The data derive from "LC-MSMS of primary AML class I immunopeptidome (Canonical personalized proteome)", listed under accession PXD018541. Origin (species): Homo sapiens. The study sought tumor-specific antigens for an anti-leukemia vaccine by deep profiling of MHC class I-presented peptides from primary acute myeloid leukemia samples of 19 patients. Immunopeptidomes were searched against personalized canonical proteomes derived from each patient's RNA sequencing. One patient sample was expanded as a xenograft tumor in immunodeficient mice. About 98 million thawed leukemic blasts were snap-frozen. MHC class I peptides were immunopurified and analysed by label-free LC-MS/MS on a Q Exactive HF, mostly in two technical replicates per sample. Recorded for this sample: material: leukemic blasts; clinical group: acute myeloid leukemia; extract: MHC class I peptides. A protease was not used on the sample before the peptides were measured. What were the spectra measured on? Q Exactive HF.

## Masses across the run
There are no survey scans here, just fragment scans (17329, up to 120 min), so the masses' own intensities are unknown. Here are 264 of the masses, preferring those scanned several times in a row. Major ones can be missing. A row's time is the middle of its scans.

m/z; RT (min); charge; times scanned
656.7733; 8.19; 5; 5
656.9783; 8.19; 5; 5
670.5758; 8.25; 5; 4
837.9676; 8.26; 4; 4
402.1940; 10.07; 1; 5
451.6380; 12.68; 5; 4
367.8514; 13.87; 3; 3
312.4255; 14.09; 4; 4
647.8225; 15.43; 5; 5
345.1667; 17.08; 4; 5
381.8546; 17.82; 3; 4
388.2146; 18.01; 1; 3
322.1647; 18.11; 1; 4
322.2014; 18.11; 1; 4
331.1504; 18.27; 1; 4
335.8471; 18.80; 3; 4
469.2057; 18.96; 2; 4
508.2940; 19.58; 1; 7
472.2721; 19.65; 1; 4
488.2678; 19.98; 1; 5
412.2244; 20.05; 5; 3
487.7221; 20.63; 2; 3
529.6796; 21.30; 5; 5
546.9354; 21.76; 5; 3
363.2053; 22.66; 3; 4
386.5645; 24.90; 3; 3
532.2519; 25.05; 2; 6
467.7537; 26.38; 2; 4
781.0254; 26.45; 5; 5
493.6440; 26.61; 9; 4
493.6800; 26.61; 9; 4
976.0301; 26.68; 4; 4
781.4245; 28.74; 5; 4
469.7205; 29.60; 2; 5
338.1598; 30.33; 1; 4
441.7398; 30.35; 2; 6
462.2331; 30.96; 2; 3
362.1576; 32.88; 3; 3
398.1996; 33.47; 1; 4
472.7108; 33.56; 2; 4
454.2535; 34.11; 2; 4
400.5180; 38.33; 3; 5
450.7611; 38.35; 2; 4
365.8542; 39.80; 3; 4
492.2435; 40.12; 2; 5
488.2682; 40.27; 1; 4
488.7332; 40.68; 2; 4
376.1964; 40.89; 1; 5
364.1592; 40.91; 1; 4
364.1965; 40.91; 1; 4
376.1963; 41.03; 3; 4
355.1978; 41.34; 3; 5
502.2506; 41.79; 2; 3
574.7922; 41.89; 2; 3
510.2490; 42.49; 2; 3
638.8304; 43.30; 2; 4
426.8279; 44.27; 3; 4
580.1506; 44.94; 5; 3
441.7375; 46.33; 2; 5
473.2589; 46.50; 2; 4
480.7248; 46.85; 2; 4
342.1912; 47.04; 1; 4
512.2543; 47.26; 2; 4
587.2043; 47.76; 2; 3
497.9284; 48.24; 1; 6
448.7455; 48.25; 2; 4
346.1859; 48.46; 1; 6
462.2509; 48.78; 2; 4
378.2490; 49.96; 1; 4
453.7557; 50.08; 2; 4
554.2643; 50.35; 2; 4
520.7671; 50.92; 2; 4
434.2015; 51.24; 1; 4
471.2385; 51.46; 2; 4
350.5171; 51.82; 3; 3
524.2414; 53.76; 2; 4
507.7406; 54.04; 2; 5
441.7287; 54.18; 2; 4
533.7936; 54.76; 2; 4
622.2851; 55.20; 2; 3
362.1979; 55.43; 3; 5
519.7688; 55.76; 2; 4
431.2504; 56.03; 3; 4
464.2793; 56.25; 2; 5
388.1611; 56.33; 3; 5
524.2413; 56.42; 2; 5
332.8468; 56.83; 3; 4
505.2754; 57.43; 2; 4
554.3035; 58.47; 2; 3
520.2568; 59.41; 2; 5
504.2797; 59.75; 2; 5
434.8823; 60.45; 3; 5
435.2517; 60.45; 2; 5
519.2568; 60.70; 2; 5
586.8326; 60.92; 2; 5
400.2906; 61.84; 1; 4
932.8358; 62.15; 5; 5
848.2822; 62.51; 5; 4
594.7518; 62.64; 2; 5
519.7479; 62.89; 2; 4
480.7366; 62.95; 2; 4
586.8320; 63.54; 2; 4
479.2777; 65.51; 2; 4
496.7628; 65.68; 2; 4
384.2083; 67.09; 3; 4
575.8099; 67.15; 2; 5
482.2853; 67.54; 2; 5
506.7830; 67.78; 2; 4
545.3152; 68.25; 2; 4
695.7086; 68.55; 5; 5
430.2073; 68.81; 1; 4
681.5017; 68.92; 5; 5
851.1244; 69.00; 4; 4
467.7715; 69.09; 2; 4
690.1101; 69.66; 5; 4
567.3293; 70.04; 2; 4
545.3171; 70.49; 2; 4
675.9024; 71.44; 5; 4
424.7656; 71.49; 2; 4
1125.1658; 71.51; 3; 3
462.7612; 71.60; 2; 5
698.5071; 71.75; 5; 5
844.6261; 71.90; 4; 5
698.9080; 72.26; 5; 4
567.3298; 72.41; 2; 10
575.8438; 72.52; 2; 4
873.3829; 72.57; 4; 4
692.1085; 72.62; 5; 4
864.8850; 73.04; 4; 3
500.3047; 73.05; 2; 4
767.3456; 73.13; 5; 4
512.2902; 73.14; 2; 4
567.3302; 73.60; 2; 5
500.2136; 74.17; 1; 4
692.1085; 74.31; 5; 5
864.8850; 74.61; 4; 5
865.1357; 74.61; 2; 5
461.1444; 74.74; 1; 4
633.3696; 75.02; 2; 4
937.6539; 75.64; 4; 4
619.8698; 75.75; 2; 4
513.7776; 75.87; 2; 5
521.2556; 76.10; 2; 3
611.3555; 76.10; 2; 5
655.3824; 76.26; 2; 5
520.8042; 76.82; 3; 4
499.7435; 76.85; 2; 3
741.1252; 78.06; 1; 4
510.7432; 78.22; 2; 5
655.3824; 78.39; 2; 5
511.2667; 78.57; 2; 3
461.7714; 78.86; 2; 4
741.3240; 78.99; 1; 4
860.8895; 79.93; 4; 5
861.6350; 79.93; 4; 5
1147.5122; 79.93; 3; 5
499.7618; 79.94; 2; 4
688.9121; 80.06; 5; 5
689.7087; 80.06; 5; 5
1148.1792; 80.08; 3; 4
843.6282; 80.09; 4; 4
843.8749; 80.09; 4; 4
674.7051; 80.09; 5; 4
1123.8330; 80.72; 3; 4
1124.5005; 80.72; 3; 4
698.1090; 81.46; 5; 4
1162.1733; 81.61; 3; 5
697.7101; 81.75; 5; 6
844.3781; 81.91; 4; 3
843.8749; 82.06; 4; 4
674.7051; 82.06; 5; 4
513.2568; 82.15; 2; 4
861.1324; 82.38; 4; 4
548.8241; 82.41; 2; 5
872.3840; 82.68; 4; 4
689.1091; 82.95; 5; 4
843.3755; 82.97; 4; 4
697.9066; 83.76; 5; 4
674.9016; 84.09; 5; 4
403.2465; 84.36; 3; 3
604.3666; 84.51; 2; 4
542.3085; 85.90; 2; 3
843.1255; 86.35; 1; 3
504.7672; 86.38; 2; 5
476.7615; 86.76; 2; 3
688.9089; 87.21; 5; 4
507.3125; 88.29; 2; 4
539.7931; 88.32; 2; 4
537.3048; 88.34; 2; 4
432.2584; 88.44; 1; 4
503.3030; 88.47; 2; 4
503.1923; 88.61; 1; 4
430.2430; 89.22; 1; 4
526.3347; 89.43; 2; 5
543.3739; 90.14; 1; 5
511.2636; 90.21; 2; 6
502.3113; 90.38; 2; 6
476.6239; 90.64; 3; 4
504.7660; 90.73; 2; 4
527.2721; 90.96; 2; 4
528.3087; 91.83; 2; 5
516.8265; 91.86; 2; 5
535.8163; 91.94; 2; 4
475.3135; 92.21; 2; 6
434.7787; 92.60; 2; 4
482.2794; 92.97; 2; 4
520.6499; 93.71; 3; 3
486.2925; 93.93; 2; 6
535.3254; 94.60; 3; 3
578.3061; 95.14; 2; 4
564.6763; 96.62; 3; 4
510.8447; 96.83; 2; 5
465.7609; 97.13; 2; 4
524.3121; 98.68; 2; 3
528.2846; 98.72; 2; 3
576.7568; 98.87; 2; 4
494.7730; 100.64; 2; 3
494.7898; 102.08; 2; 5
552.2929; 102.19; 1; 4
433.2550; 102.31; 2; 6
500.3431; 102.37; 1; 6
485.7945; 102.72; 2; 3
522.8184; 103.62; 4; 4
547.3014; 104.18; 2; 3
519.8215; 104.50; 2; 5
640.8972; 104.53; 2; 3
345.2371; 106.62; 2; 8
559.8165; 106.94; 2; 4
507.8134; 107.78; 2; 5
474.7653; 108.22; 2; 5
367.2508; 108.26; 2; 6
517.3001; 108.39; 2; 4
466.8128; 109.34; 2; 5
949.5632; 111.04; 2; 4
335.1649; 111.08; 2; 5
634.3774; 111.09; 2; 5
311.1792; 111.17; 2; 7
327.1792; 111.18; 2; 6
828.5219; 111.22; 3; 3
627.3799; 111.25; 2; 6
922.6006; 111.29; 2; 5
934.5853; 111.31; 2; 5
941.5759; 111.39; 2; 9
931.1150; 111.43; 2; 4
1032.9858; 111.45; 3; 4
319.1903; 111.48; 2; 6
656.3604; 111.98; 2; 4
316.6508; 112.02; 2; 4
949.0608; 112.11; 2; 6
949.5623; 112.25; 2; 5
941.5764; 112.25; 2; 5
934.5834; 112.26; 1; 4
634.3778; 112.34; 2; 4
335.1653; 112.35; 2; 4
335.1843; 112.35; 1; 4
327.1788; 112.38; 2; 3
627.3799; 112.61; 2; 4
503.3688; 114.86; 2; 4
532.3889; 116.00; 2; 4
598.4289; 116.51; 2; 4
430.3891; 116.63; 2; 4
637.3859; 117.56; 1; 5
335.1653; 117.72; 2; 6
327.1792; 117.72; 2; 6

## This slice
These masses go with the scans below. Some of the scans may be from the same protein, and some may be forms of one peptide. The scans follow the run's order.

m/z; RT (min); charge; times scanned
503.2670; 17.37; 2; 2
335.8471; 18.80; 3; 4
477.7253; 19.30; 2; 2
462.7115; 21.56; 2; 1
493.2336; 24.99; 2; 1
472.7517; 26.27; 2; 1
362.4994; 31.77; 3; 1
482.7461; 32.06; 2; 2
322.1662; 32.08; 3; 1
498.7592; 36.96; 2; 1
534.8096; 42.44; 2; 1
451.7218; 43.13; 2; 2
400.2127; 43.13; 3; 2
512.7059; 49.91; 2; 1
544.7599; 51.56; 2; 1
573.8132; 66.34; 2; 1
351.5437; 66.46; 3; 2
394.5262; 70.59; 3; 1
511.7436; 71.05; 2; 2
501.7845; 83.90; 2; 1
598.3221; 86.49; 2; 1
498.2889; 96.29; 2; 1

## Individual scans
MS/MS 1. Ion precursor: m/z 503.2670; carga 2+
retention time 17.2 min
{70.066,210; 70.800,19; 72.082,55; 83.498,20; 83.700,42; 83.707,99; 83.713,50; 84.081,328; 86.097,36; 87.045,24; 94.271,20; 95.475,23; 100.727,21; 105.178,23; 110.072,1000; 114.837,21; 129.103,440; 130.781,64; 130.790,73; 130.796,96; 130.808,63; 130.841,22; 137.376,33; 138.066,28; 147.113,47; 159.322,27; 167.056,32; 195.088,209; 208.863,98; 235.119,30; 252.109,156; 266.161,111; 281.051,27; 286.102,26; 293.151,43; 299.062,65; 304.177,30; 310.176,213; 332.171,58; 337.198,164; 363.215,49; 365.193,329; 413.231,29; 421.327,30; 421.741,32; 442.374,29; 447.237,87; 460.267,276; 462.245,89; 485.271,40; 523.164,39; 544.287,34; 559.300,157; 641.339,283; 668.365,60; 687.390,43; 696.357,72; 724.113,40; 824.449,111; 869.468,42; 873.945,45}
Peak annotations: immonium H 110.072, b_4 365.193, immonium K-NH3 84.081, y_5 641.339, int. PPHK 460.267, y_2 310.176, immonium P 70.066, b_2 195.088, a_4 337.198, b_6 559.300, b_3 252.109, b_8 824.449, int. HK 266.161, b_5 462.245, y_3 447.237, b_7 696.357, a_7 668.365, int. PPH 332.171, int. PHK 363.215, y_2-NH3 293.151, immonium L/I 86.097, y_4 544.287, int. PH 235.119
Peptide call: HGGIPPHKY
Posterior probability: 99%

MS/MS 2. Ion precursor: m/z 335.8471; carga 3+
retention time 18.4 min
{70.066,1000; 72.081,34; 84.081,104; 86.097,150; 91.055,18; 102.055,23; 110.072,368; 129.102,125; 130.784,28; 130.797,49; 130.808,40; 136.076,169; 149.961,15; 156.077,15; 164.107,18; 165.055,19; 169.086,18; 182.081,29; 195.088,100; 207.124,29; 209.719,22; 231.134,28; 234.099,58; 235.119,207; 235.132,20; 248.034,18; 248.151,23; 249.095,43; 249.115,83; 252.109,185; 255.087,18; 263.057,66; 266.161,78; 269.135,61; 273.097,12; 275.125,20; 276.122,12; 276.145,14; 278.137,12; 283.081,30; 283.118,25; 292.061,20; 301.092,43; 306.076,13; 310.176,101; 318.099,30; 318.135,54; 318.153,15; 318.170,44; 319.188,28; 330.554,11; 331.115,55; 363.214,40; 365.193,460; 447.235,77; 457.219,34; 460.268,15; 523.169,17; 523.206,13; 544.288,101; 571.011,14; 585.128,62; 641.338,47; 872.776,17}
The same neutral mass as scan 1, in a different charge state. Recurring here: scan 1's b_2, b_3, b_4, y_2, y_3, y_4 and y_5.
Peak annotations: immonium P 70.066, b_4 365.193, immonium H 110.072, int. PH 235.119, b_3 252.109, immonium Y 136.076, immonium L/I 86.097, immonium K-NH3 84.081, y_4 544.288, y_2 310.176, b_2 195.088, int. HK 266.161, y_3 447.235, b_3-H2O 234.099, y_5 641.338, int. PHK 363.214, int. PH-CO 207.124, y_1 182.081, int. PPHK 460.268
Peptide call: HGGIPPHKY
Posterior probability: 99%

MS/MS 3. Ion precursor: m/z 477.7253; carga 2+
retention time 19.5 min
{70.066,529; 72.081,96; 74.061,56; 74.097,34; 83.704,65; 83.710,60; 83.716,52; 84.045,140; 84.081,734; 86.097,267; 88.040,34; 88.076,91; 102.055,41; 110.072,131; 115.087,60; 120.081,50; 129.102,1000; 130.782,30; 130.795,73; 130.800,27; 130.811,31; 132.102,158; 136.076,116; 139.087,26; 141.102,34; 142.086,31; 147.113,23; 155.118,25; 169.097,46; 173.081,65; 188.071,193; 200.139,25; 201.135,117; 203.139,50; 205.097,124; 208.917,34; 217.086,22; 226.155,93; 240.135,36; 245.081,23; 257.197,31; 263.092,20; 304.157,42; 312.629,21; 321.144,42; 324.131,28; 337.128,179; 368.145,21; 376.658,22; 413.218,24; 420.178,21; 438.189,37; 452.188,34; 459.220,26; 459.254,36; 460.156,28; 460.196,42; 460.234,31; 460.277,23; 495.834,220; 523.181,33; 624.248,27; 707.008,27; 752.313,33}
Peak annotations: immonium L/I 86.097, y_1 132.102, immonium E-H2O 84.045, immonium H 110.072, immonium Y 136.076, y_2 203.139, immonium E 102.055, b_3 438.189, b_6 752.313, y_4 460.234, b_5 624.248, b_6^2 376.658, b_6-NH3^2 368.145, b_5^2 312.629, b_3-H2O 420.178
Peptide call: YHHGEQAL
Posterior probability: 90%

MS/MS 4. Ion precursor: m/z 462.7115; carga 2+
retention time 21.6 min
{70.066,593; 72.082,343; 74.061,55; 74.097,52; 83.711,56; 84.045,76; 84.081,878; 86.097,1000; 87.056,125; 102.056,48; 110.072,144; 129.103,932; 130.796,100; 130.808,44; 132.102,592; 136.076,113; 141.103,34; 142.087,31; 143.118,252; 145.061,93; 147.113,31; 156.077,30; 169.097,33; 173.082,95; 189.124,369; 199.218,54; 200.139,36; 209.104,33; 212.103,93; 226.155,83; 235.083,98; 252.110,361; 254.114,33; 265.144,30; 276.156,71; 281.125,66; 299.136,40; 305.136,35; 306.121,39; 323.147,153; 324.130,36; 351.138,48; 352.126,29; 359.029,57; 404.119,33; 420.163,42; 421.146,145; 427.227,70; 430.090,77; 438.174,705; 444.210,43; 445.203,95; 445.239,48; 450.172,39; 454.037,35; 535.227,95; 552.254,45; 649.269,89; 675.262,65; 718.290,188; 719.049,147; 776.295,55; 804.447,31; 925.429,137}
Peak annotations: immonium L/I 86.097, b_4 438.174, immonium P 70.066, y_1 132.102, y_2 189.124, b_2 252.110, b_7-H2O 718.290, b_3 323.147, b_4-NH3 421.146, immonium H 110.072, a_1 87.056, b_2-NH3 235.083, b_5 535.227, int. SG 145.061, int. PN 212.103, b_6 649.269, y_3 276.156, int. PNS-H2O 281.125, b_8-NH3 776.295, b_4-H2O 420.163, int. PNS 299.136, b_3-NH3 306.121, int. HAD 324.130, b_3-H2O 305.136, int. HA 209.104
Peptide call: NHADPNSGL
Posterior probability: 99%

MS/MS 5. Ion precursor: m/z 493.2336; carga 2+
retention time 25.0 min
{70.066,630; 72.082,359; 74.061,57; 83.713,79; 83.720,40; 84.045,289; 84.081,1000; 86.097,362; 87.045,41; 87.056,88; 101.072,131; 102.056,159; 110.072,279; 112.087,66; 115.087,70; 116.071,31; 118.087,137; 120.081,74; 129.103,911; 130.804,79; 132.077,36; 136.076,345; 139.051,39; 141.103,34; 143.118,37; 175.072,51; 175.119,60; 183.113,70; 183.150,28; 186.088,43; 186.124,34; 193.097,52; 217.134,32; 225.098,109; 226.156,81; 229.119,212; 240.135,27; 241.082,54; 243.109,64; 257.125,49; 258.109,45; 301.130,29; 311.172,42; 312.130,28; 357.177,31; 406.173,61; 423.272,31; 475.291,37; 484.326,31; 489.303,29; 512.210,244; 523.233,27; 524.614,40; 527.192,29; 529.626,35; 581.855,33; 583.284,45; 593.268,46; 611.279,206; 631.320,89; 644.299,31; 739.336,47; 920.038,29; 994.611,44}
Peak annotations: immonium V 72.082, immonium E-H2O 84.045, immonium H 110.072, b_5 512.210, y_2-H2O 229.119, b_6 611.279, immonium E 102.056, y_1 118.087, immonium Q 101.072, b_2 225.098, b_7 739.336, b_6-H2O 593.268, a_6 583.284, y_3-H2O 357.177, b_3 312.130
Peptide call: SHSEAVQEV
Posterior probability: 99%

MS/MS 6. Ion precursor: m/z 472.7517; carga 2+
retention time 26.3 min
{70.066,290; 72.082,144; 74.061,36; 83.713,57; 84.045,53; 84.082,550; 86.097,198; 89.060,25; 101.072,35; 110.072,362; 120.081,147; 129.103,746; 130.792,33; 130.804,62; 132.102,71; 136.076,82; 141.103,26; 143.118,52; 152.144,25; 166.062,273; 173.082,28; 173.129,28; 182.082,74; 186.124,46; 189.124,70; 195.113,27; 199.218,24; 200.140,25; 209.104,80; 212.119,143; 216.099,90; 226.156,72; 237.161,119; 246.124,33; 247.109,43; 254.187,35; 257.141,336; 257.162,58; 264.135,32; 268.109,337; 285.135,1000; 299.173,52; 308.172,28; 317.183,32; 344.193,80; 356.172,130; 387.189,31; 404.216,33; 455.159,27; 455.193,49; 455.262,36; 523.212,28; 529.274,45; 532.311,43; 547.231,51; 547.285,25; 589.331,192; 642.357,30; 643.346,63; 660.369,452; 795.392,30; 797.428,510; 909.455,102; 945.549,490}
Peak annotations: b_2 285.135, immonium K-NH3 84.082, y_8 797.428, y_7 660.369, immonium H 110.072, a_2 257.141, immonium L/I 86.097, y_6 589.331, immonium F 120.081, b_3 356.172, int. SQ 216.099, int. KSQ 344.193, int. HA 209.104, y_1 132.102, y_2 189.124, y_7-NH3 643.346, int. AGK 257.162, immonium Q-NH3 84.045, y_3-H2O 299.173, int. GK 186.124, y_5 532.311, immonium Q 101.072, y_4 404.216, y_3 317.183, y_4-NH3 387.189, y_7-H2O 642.357, b_8-H2O 795.392
Peptide call: FHAGKSQGL
Posterior probability: 99%

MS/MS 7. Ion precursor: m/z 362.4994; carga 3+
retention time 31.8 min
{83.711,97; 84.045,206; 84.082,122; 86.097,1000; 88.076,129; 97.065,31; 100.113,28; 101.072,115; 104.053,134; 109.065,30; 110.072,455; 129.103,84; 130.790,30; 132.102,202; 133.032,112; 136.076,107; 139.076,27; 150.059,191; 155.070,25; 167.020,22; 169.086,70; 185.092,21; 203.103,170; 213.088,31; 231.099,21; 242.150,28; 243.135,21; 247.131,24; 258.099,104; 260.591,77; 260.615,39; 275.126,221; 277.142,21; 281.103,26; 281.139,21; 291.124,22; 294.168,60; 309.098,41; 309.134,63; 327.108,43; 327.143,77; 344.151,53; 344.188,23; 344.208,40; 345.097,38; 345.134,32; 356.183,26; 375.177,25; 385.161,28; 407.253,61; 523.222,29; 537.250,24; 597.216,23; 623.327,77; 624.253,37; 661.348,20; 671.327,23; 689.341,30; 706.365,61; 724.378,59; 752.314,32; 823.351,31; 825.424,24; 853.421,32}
Peak annotations: immonium L/I 86.097, immonium H 110.072, immonium E-H2O 84.045, y_1 150.059, immonium M 104.053, immonium Q 101.072, immonium Y 136.076, b_5 624.253, b_6 752.314, b_7 823.351
Peptide call: YHHGEQALM
Posterior probability: 65%
Alternatives: other (confidence 35%)

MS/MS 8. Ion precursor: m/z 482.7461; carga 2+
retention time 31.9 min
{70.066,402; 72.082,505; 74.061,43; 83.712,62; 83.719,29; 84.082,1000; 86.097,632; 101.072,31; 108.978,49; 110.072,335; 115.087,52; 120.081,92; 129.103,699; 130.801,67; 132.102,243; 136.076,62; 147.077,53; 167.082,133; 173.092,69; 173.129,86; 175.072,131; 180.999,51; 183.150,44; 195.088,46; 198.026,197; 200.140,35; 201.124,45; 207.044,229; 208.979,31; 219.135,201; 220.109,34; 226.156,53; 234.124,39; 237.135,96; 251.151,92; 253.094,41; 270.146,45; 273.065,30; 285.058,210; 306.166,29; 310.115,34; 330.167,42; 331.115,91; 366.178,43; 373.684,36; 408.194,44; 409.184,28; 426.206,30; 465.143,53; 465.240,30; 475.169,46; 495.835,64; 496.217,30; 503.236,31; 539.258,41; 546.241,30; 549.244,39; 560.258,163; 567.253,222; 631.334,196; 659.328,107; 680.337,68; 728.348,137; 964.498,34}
Peak annotations: immonium L/I 86.097, immonium V 72.082, immonium H 110.072, y_1 132.102, y_2 219.135, a_6 631.334, b_5 560.258, b_7-H2O 728.348, b_6 659.328, b_2 251.151, y_2-H2O 201.124, b_8-H2O^2 408.194, b_3 366.178, b_6^2 330.167, b_7^2 373.684, int. DHG 310.115, b_4 503.236, y_8^2 426.206, y_3 306.166, int. DHGV 409.184
Peptide call: LHDHGVSSL
Posterior probability: 99%

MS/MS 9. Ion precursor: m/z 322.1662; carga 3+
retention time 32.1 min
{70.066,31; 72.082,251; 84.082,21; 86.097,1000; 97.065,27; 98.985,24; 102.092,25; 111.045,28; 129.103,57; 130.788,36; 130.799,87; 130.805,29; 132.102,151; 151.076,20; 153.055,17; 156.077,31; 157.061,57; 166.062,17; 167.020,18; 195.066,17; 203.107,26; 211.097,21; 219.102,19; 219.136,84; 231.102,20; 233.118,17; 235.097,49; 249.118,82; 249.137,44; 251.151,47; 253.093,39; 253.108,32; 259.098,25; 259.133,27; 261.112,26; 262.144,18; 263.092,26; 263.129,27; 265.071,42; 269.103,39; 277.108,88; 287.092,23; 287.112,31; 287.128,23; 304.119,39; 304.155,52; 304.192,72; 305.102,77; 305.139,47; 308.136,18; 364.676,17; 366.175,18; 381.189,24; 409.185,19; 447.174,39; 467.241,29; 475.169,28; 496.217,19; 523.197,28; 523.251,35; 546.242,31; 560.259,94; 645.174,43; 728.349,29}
Same neutral mass as scan 8, at another charge and at about the same time. Shared peaks include that scan's b_2, b_3, b_5, y_1 and y_2.
Peak annotations: immonium L/I 86.097, immonium V 72.082, y_1 132.102, b_5 560.259, y_2 219.136, b_2 251.151, int. HDHG 447.174, int. HD 253.093, b_7-H2O 728.349, int. HGVS 381.189, int. DHGV 409.185, b_3 366.175, b_7-H2O^2 364.676
Peptide call: LHDHGVSSL
Posterior probability: 98%

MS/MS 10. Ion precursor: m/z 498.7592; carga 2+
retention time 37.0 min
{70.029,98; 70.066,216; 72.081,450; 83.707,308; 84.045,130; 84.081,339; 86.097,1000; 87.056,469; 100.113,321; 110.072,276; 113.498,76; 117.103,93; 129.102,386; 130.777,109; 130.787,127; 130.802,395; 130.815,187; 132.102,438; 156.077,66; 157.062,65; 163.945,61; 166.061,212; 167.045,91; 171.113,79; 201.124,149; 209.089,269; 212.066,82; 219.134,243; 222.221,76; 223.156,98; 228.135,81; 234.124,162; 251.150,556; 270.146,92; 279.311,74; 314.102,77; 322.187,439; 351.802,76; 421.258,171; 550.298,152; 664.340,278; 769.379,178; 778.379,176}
Peak annotations: immonium L/I 86.097, b_2 251.150, immonium N 87.056, immonium V 72.081, b_3 322.187, y_1 132.102, b_6 664.340, immonium H 110.072, y_2 219.134, b_7 778.379, b_4 421.258, b_5 550.298, y_2-H2O 201.124, immonium E-H2O 84.045, a_2 223.156, int. AV 171.113
Peptide call: IHAVENNSL
Posterior probability: 99%

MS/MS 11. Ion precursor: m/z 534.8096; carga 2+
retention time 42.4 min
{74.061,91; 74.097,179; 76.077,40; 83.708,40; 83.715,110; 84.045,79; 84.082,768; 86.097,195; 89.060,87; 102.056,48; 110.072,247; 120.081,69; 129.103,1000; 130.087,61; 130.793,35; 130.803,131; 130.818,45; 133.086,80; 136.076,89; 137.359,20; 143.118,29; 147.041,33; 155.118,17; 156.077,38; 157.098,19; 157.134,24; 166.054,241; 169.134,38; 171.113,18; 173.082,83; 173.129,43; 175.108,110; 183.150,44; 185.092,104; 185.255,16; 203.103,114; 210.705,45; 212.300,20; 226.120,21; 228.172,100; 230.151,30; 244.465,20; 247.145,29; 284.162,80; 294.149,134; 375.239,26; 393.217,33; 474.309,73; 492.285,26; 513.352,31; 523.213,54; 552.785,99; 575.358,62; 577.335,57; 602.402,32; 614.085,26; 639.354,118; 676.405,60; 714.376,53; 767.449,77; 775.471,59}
Peak annotations: immonium K-NH3 84.082, y_1 166.054, y_2 294.149, y_5 639.354, b_2 203.103, a_2 175.108, b_2-H2O 185.092, a_1 74.061, b_3-H2O 284.162, y_6 767.449, int. VKFV 474.309, immonium F 120.081, y_5-CH4SO 575.358, b_6 676.405, b_7 775.471, b_5 577.335, y_1-CH4SO 102.056, y_3 393.217, y_2-CH4SO 230.151, int. VKF 375.239, y_4 492.285
Peptide call: TTVKFVVKM(+15.99)
Posterior probability: 99%

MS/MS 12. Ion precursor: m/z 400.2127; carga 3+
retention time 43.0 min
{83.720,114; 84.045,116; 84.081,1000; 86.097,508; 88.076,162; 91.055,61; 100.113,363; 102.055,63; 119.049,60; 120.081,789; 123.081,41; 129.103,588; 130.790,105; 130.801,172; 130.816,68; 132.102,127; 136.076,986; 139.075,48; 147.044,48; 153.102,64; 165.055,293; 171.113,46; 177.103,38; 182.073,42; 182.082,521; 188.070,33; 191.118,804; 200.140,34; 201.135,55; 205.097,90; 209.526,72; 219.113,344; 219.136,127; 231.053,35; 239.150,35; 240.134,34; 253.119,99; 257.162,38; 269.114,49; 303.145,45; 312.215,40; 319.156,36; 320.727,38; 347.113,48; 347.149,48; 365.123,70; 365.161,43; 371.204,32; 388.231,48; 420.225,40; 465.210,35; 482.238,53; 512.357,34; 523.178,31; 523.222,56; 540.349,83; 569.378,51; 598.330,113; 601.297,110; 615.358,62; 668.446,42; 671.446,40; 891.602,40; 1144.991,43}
Peak annotations: immonium K-NH3 84.081, immonium Y 136.076, immonium F 120.081, y_1 182.082, immonium Q-NH3 84.045, b_5 598.330, y_5 601.297, b_4-NH3 482.238, y_2 269.114, int. KFGS 420.225, b_3-H2O^2 177.103, b_2 257.162, b_2-H2O 239.150, b_2-NH3 240.134, b_3 371.204
Peptide call: KQNQVKFGSY
Posterior probability: 99%

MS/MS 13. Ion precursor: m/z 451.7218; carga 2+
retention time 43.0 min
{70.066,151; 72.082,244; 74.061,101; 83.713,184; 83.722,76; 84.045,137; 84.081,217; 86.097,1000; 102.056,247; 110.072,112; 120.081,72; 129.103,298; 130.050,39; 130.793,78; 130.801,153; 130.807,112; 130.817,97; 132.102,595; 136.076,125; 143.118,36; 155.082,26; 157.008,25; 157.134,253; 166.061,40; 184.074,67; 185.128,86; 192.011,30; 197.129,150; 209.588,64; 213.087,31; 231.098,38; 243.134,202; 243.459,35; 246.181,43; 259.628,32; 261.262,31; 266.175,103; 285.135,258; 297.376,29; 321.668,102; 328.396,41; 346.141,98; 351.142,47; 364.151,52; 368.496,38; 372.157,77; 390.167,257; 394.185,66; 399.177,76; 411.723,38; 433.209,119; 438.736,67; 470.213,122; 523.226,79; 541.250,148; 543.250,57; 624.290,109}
Peak annotations: immonium L/I 86.097, y_1 132.102, b_2 285.135, immonium E 102.056, y_2-H2O 243.134, b_5 541.250, immonium E-H2O 84.045, b_4 470.213, immonium H 110.072, b_6-H2O 624.290, immonium T 74.061, b_3 399.177, immonium F 120.081, int. HNAA 394.185
Peptide call: FHNAATEL
Posterior probability: 98%

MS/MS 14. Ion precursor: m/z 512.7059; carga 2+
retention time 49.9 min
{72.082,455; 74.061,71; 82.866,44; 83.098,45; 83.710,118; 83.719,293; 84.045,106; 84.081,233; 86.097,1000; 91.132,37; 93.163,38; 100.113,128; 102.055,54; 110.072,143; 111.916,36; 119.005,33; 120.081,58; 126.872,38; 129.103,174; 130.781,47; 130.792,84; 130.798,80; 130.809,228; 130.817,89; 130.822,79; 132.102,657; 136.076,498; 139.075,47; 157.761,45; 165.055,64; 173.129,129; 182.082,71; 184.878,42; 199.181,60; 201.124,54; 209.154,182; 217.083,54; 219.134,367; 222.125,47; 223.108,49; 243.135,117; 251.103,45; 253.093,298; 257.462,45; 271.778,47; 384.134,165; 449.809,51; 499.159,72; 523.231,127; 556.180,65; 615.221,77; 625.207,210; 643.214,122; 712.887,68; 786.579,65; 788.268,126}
Peak annotations: immonium L/I 86.097, y_1 132.102, immonium Y 136.076, y_2 219.134, b_2 253.093, b_6-H2O 625.207, b_3 384.134, immonium H 110.072, b_7-H2O 788.268, b_6 643.214, a_6 615.221, b_4 499.159, b_5 556.180, y_2-H2O 201.124, int. SY-CO 223.108, int. SY 251.103
Peptide call: DHMDGSYSL
Posterior probability: 99%

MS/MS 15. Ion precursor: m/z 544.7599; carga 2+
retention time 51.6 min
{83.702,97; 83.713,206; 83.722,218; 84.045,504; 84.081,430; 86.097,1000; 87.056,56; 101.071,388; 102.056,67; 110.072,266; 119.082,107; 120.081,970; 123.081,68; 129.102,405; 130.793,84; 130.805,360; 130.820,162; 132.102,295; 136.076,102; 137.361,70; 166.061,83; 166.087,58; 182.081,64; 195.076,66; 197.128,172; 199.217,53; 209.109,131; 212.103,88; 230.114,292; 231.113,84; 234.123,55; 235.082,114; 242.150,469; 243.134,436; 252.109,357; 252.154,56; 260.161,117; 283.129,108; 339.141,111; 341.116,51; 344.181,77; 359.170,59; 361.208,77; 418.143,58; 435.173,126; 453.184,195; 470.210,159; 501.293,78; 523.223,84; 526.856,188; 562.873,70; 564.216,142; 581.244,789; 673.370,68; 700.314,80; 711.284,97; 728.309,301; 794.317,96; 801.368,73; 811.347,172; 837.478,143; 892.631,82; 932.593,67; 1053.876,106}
Peak annotations: immonium L/I 86.097, immonium F 120.081, b_5 581.244, immonium Q-NH3 84.045, y_2-H2O 242.150, y_2-NH3 243.134, immonium Q 101.071, b_2 252.109, b_6 728.309, y_1 132.102, int. TQ 230.114, immonium H 110.072, b_4 453.184, b_7-H2O 811.347, b_8-H2O^2 470.210, b_5-NH3 564.216, b_4-H2O 435.173, y_2 260.161, b_2-NH3 235.082, b_3 339.141, b_6-NH3 711.284, int. TQ-H2O 212.103, a_6 700.314, y_3-NH3 344.181, y_3 361.208, a_1 87.056
Peptide call: NHSNQFTQL
Posterior probability: 99%

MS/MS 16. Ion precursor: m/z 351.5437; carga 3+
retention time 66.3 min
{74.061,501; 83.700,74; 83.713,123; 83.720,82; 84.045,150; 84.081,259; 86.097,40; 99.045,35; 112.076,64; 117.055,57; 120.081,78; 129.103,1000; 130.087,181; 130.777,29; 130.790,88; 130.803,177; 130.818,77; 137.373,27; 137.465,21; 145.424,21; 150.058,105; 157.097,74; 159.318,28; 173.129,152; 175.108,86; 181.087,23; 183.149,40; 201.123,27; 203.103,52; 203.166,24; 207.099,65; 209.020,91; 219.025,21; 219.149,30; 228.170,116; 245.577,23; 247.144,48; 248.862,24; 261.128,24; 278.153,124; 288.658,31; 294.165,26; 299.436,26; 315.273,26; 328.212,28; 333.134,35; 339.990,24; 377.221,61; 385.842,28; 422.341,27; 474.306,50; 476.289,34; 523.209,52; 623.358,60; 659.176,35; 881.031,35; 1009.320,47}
Relative to scan 11, this peptide measures about 16.00 Da lighter. Shared peaks include scan 11's b_2. Shifted by that mass: that scan's y_1 to 150.058, y_2 to 278.153, y_3 to 377.221, y_4 to 476.289, y_5 to 623.358.
Peak annotations: a_1 74.061, immonium K-NH3 84.081, y_2 278.153, y_1 150.058, a_2 175.108, immonium F 120.081, y_3 377.221, y_5 623.358, b_2 203.103, int. VKFV 474.306, y_4 476.289, y_2-NH3 261.128
Peptide call: TTVKFVVKM
Posterior probability: 99%

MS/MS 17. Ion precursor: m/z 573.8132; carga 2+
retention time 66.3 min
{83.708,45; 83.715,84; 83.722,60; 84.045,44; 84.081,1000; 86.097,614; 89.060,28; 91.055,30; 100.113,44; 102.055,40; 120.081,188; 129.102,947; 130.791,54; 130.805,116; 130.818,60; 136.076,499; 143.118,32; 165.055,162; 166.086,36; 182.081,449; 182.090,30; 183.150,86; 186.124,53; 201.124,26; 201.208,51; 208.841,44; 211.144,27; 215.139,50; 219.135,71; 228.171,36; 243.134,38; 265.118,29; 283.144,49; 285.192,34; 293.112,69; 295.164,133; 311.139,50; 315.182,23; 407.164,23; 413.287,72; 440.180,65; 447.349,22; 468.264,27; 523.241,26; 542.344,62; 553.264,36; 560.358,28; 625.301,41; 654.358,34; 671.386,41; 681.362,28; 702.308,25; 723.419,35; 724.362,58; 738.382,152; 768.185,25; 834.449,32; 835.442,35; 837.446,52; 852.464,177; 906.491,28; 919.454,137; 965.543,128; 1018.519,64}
Peak annotations: immonium K-NH3 84.081, immonium L/I 86.097, immonium Y 136.076, y_1 182.081, immonium F 120.081, b_7 852.464, y_7 919.454, y_2 295.164, b_8 965.543, b_4 413.287, int. FYE 440.180, y_8 1018.519, b_5-H2O 542.344, immonium E-H2O 84.045, immonium E 102.055, b_2 228.171, int. FYEL 553.264, b_7-NH3 835.442, b_6 723.419, b_3 285.192, b_7-H2O 834.449, b_5 560.358, b_2-NH3 211.144
Peptide call: KVGKFYELY
Posterior probability: 99%

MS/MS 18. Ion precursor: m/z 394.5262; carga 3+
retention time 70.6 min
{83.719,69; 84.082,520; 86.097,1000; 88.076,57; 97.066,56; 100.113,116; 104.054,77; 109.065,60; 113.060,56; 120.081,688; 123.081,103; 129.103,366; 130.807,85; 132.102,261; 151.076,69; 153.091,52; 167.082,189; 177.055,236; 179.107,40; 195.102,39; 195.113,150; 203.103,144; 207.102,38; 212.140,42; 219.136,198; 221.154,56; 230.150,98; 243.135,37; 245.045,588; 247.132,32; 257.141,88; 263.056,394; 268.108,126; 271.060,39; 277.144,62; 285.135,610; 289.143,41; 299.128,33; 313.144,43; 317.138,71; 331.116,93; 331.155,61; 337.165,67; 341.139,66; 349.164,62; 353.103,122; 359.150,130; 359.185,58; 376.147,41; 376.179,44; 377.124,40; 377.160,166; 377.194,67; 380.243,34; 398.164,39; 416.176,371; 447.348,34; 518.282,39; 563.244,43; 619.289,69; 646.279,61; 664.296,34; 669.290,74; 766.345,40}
Peak annotations: immonium L/I 86.097, immonium F 120.081, b_2 285.135, immonium K-NH3 84.082, b_3 416.176, y_1 132.102, a_2 257.141, immonium M 104.054, b_5-H2O 646.279, b_4 563.244, b_3-H2O 398.164, y_4 518.282, y_2-H2O 243.135, b_5 664.296
Peptide call: FHMFTKEEL
Posterior probability: 98%

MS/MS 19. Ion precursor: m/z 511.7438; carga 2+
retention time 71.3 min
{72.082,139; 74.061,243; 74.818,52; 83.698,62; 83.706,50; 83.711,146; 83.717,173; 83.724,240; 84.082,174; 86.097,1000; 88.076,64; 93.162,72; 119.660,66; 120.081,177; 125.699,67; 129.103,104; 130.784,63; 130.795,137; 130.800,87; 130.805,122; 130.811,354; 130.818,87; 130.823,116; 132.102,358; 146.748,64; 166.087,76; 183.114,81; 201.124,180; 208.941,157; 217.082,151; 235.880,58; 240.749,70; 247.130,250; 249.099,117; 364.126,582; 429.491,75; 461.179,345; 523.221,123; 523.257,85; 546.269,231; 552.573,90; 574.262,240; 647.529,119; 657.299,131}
Peak annotations: immonium L/I 86.097, b_3 364.126, y_1 132.102, b_4 461.179, y_2 247.130, immonium T 74.061, b_5 574.262, a_5 546.269, int. TD 217.082, b_6-H2O 657.299, b_2 249.099
Peptide call: (-17.03)-QHDPLTTDL
Posterior probability: 99%

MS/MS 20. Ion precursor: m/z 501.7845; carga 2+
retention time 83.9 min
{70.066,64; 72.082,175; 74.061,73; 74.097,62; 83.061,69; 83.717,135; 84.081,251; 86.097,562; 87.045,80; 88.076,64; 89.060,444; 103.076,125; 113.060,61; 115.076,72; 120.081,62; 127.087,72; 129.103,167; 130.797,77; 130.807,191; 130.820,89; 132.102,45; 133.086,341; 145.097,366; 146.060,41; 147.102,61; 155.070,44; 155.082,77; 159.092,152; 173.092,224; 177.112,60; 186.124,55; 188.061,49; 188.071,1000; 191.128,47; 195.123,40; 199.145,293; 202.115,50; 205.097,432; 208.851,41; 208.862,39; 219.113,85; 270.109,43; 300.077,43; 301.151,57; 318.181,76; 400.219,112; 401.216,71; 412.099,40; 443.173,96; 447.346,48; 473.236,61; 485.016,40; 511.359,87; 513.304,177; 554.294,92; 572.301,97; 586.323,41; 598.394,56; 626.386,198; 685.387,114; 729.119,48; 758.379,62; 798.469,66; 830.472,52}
Peak annotations: immonium L/I 86.097, y_1 205.097, a_2 145.097, immonium K-NH3 84.081, b_2 173.092, immonium V 72.082, immonium W 159.092, b_7 685.387, int. DGKV 400.219, b_6 572.301, b_6-H2O 554.294, b_2-H2O 155.082, y_2 318.181, immonium T 74.061, b_8 798.469, b_5 473.236, int. DGK 301.151, y_7 830.472, b_3-H2O 270.109
Peptide call: ATDGKVLLW
Posterior probability: 90%

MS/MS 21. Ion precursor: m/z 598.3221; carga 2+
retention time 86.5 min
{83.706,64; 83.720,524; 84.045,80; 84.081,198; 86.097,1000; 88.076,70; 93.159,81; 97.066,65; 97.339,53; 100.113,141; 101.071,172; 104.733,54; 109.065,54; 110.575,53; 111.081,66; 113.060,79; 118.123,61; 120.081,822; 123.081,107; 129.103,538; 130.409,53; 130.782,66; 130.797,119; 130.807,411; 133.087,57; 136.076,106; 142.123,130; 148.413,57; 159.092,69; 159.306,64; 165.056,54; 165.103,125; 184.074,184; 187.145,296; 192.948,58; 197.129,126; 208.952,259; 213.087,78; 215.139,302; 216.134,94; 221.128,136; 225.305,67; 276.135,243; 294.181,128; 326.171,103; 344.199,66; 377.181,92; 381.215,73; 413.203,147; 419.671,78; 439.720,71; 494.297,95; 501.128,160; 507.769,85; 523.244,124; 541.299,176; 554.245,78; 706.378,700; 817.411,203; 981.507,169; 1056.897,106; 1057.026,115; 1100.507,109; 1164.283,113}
Peak annotations: immonium L/I 86.097, immonium F 120.081, y_6 706.378, b_2 215.139, a_2 187.145, y_7-NH3 817.411, immonium K-NH3 84.081, int. PDLSK 541.299, immonium Q 101.071, y_8 981.507, int. PDLS 413.203, y_2 294.181, b_2-H2O 197.129, int. PDL 326.171, y_4 494.297, int. TFQ 377.181, immonium Q-NH3 84.045, y_3 381.215, b_3-H2O 344.199
Peptide call: ITFQPDLSKF
Posterior probability: 99%

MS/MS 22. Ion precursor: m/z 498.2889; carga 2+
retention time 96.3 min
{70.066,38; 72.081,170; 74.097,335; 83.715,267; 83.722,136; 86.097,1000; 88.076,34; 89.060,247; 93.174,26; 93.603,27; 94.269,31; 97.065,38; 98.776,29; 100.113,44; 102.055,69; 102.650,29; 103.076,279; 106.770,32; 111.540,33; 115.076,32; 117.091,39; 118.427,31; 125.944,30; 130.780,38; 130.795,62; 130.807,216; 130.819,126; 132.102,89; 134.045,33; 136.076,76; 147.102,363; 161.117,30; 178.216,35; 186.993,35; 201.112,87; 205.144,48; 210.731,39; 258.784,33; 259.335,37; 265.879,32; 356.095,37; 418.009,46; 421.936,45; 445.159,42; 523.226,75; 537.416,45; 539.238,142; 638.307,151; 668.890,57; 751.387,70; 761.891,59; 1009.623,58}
Peak annotations: immonium L/I 86.097, immonium V 72.081, b_6 638.307, b_5 539.238, y_1 132.102, b_7 751.387
Peptide call: GHMNVVLIL
Posterior probability: 95%

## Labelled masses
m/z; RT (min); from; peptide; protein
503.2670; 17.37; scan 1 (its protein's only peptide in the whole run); HGGIPPHKY; USP20 (rests on one peptide)
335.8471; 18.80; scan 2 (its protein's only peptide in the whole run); HGGIPPHKY; USP20 (rests on one peptide)
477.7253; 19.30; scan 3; YHHGEQAL; TOP2B
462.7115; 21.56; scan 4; NHADPNSGL; UBR4
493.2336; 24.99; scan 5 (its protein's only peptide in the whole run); SHSEAVQEV; RNF168 (rests on one peptide)
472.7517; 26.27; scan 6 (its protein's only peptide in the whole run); FHAGKSQGL; GPBP1 (rests on one peptide)
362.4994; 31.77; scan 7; YHHGEQALM (uncertain); TOP2B, if the peptide is right
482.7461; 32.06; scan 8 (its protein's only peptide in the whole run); LHDHGVSSL; TIPRL (rests on one peptide)
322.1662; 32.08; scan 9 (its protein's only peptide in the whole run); LHDHGVSSL; TIPRL (rests on one peptide)
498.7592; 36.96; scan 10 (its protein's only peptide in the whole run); IHAVENNSL; BCL3 (rests on one peptide)
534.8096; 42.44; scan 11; TTVKFVVKM(+15.99); TOP2B (or a close relative)
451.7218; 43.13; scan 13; FHNAATEL; ZMIZ1
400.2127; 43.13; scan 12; KQNQVKFGSY; ITGA4
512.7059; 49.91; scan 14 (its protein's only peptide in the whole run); DHMDGSYSL; WASF1 (rests on one peptide)
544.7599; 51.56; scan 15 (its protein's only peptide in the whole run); NHSNQFTQL; CC2D1A (rests on one peptide)
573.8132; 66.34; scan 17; KVGKFYELY; MSH6
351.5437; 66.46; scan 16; TTVKFVVKM; TOP2B (or a close relative)
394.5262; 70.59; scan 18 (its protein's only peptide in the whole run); FHMFTKEEL; PSMA5 (rests on one peptide)
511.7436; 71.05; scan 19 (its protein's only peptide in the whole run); (-17.03)-QHDPLTTDL; CXXC1 (rests on one peptide)
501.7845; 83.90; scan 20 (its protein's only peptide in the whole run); ATDGKVLLW; DYNC2I2 (rests on one peptide)
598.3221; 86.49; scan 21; ITFQPDLSKF; TOP2B (or a close relative)
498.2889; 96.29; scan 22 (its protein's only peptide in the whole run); GHMNVVLIL; DNAJC16 (rests on one peptide)

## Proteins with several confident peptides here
- Scans 3, 11, 16 and 21: 3 peptides of DNA topoisomerase 2-beta (TOP2B, Q02880). These scans cover residues 238-247, 778-785 and 985-993 of its 1626 residues. 2 of the peptides could also come from a close relative. Scan 7 may belong here too.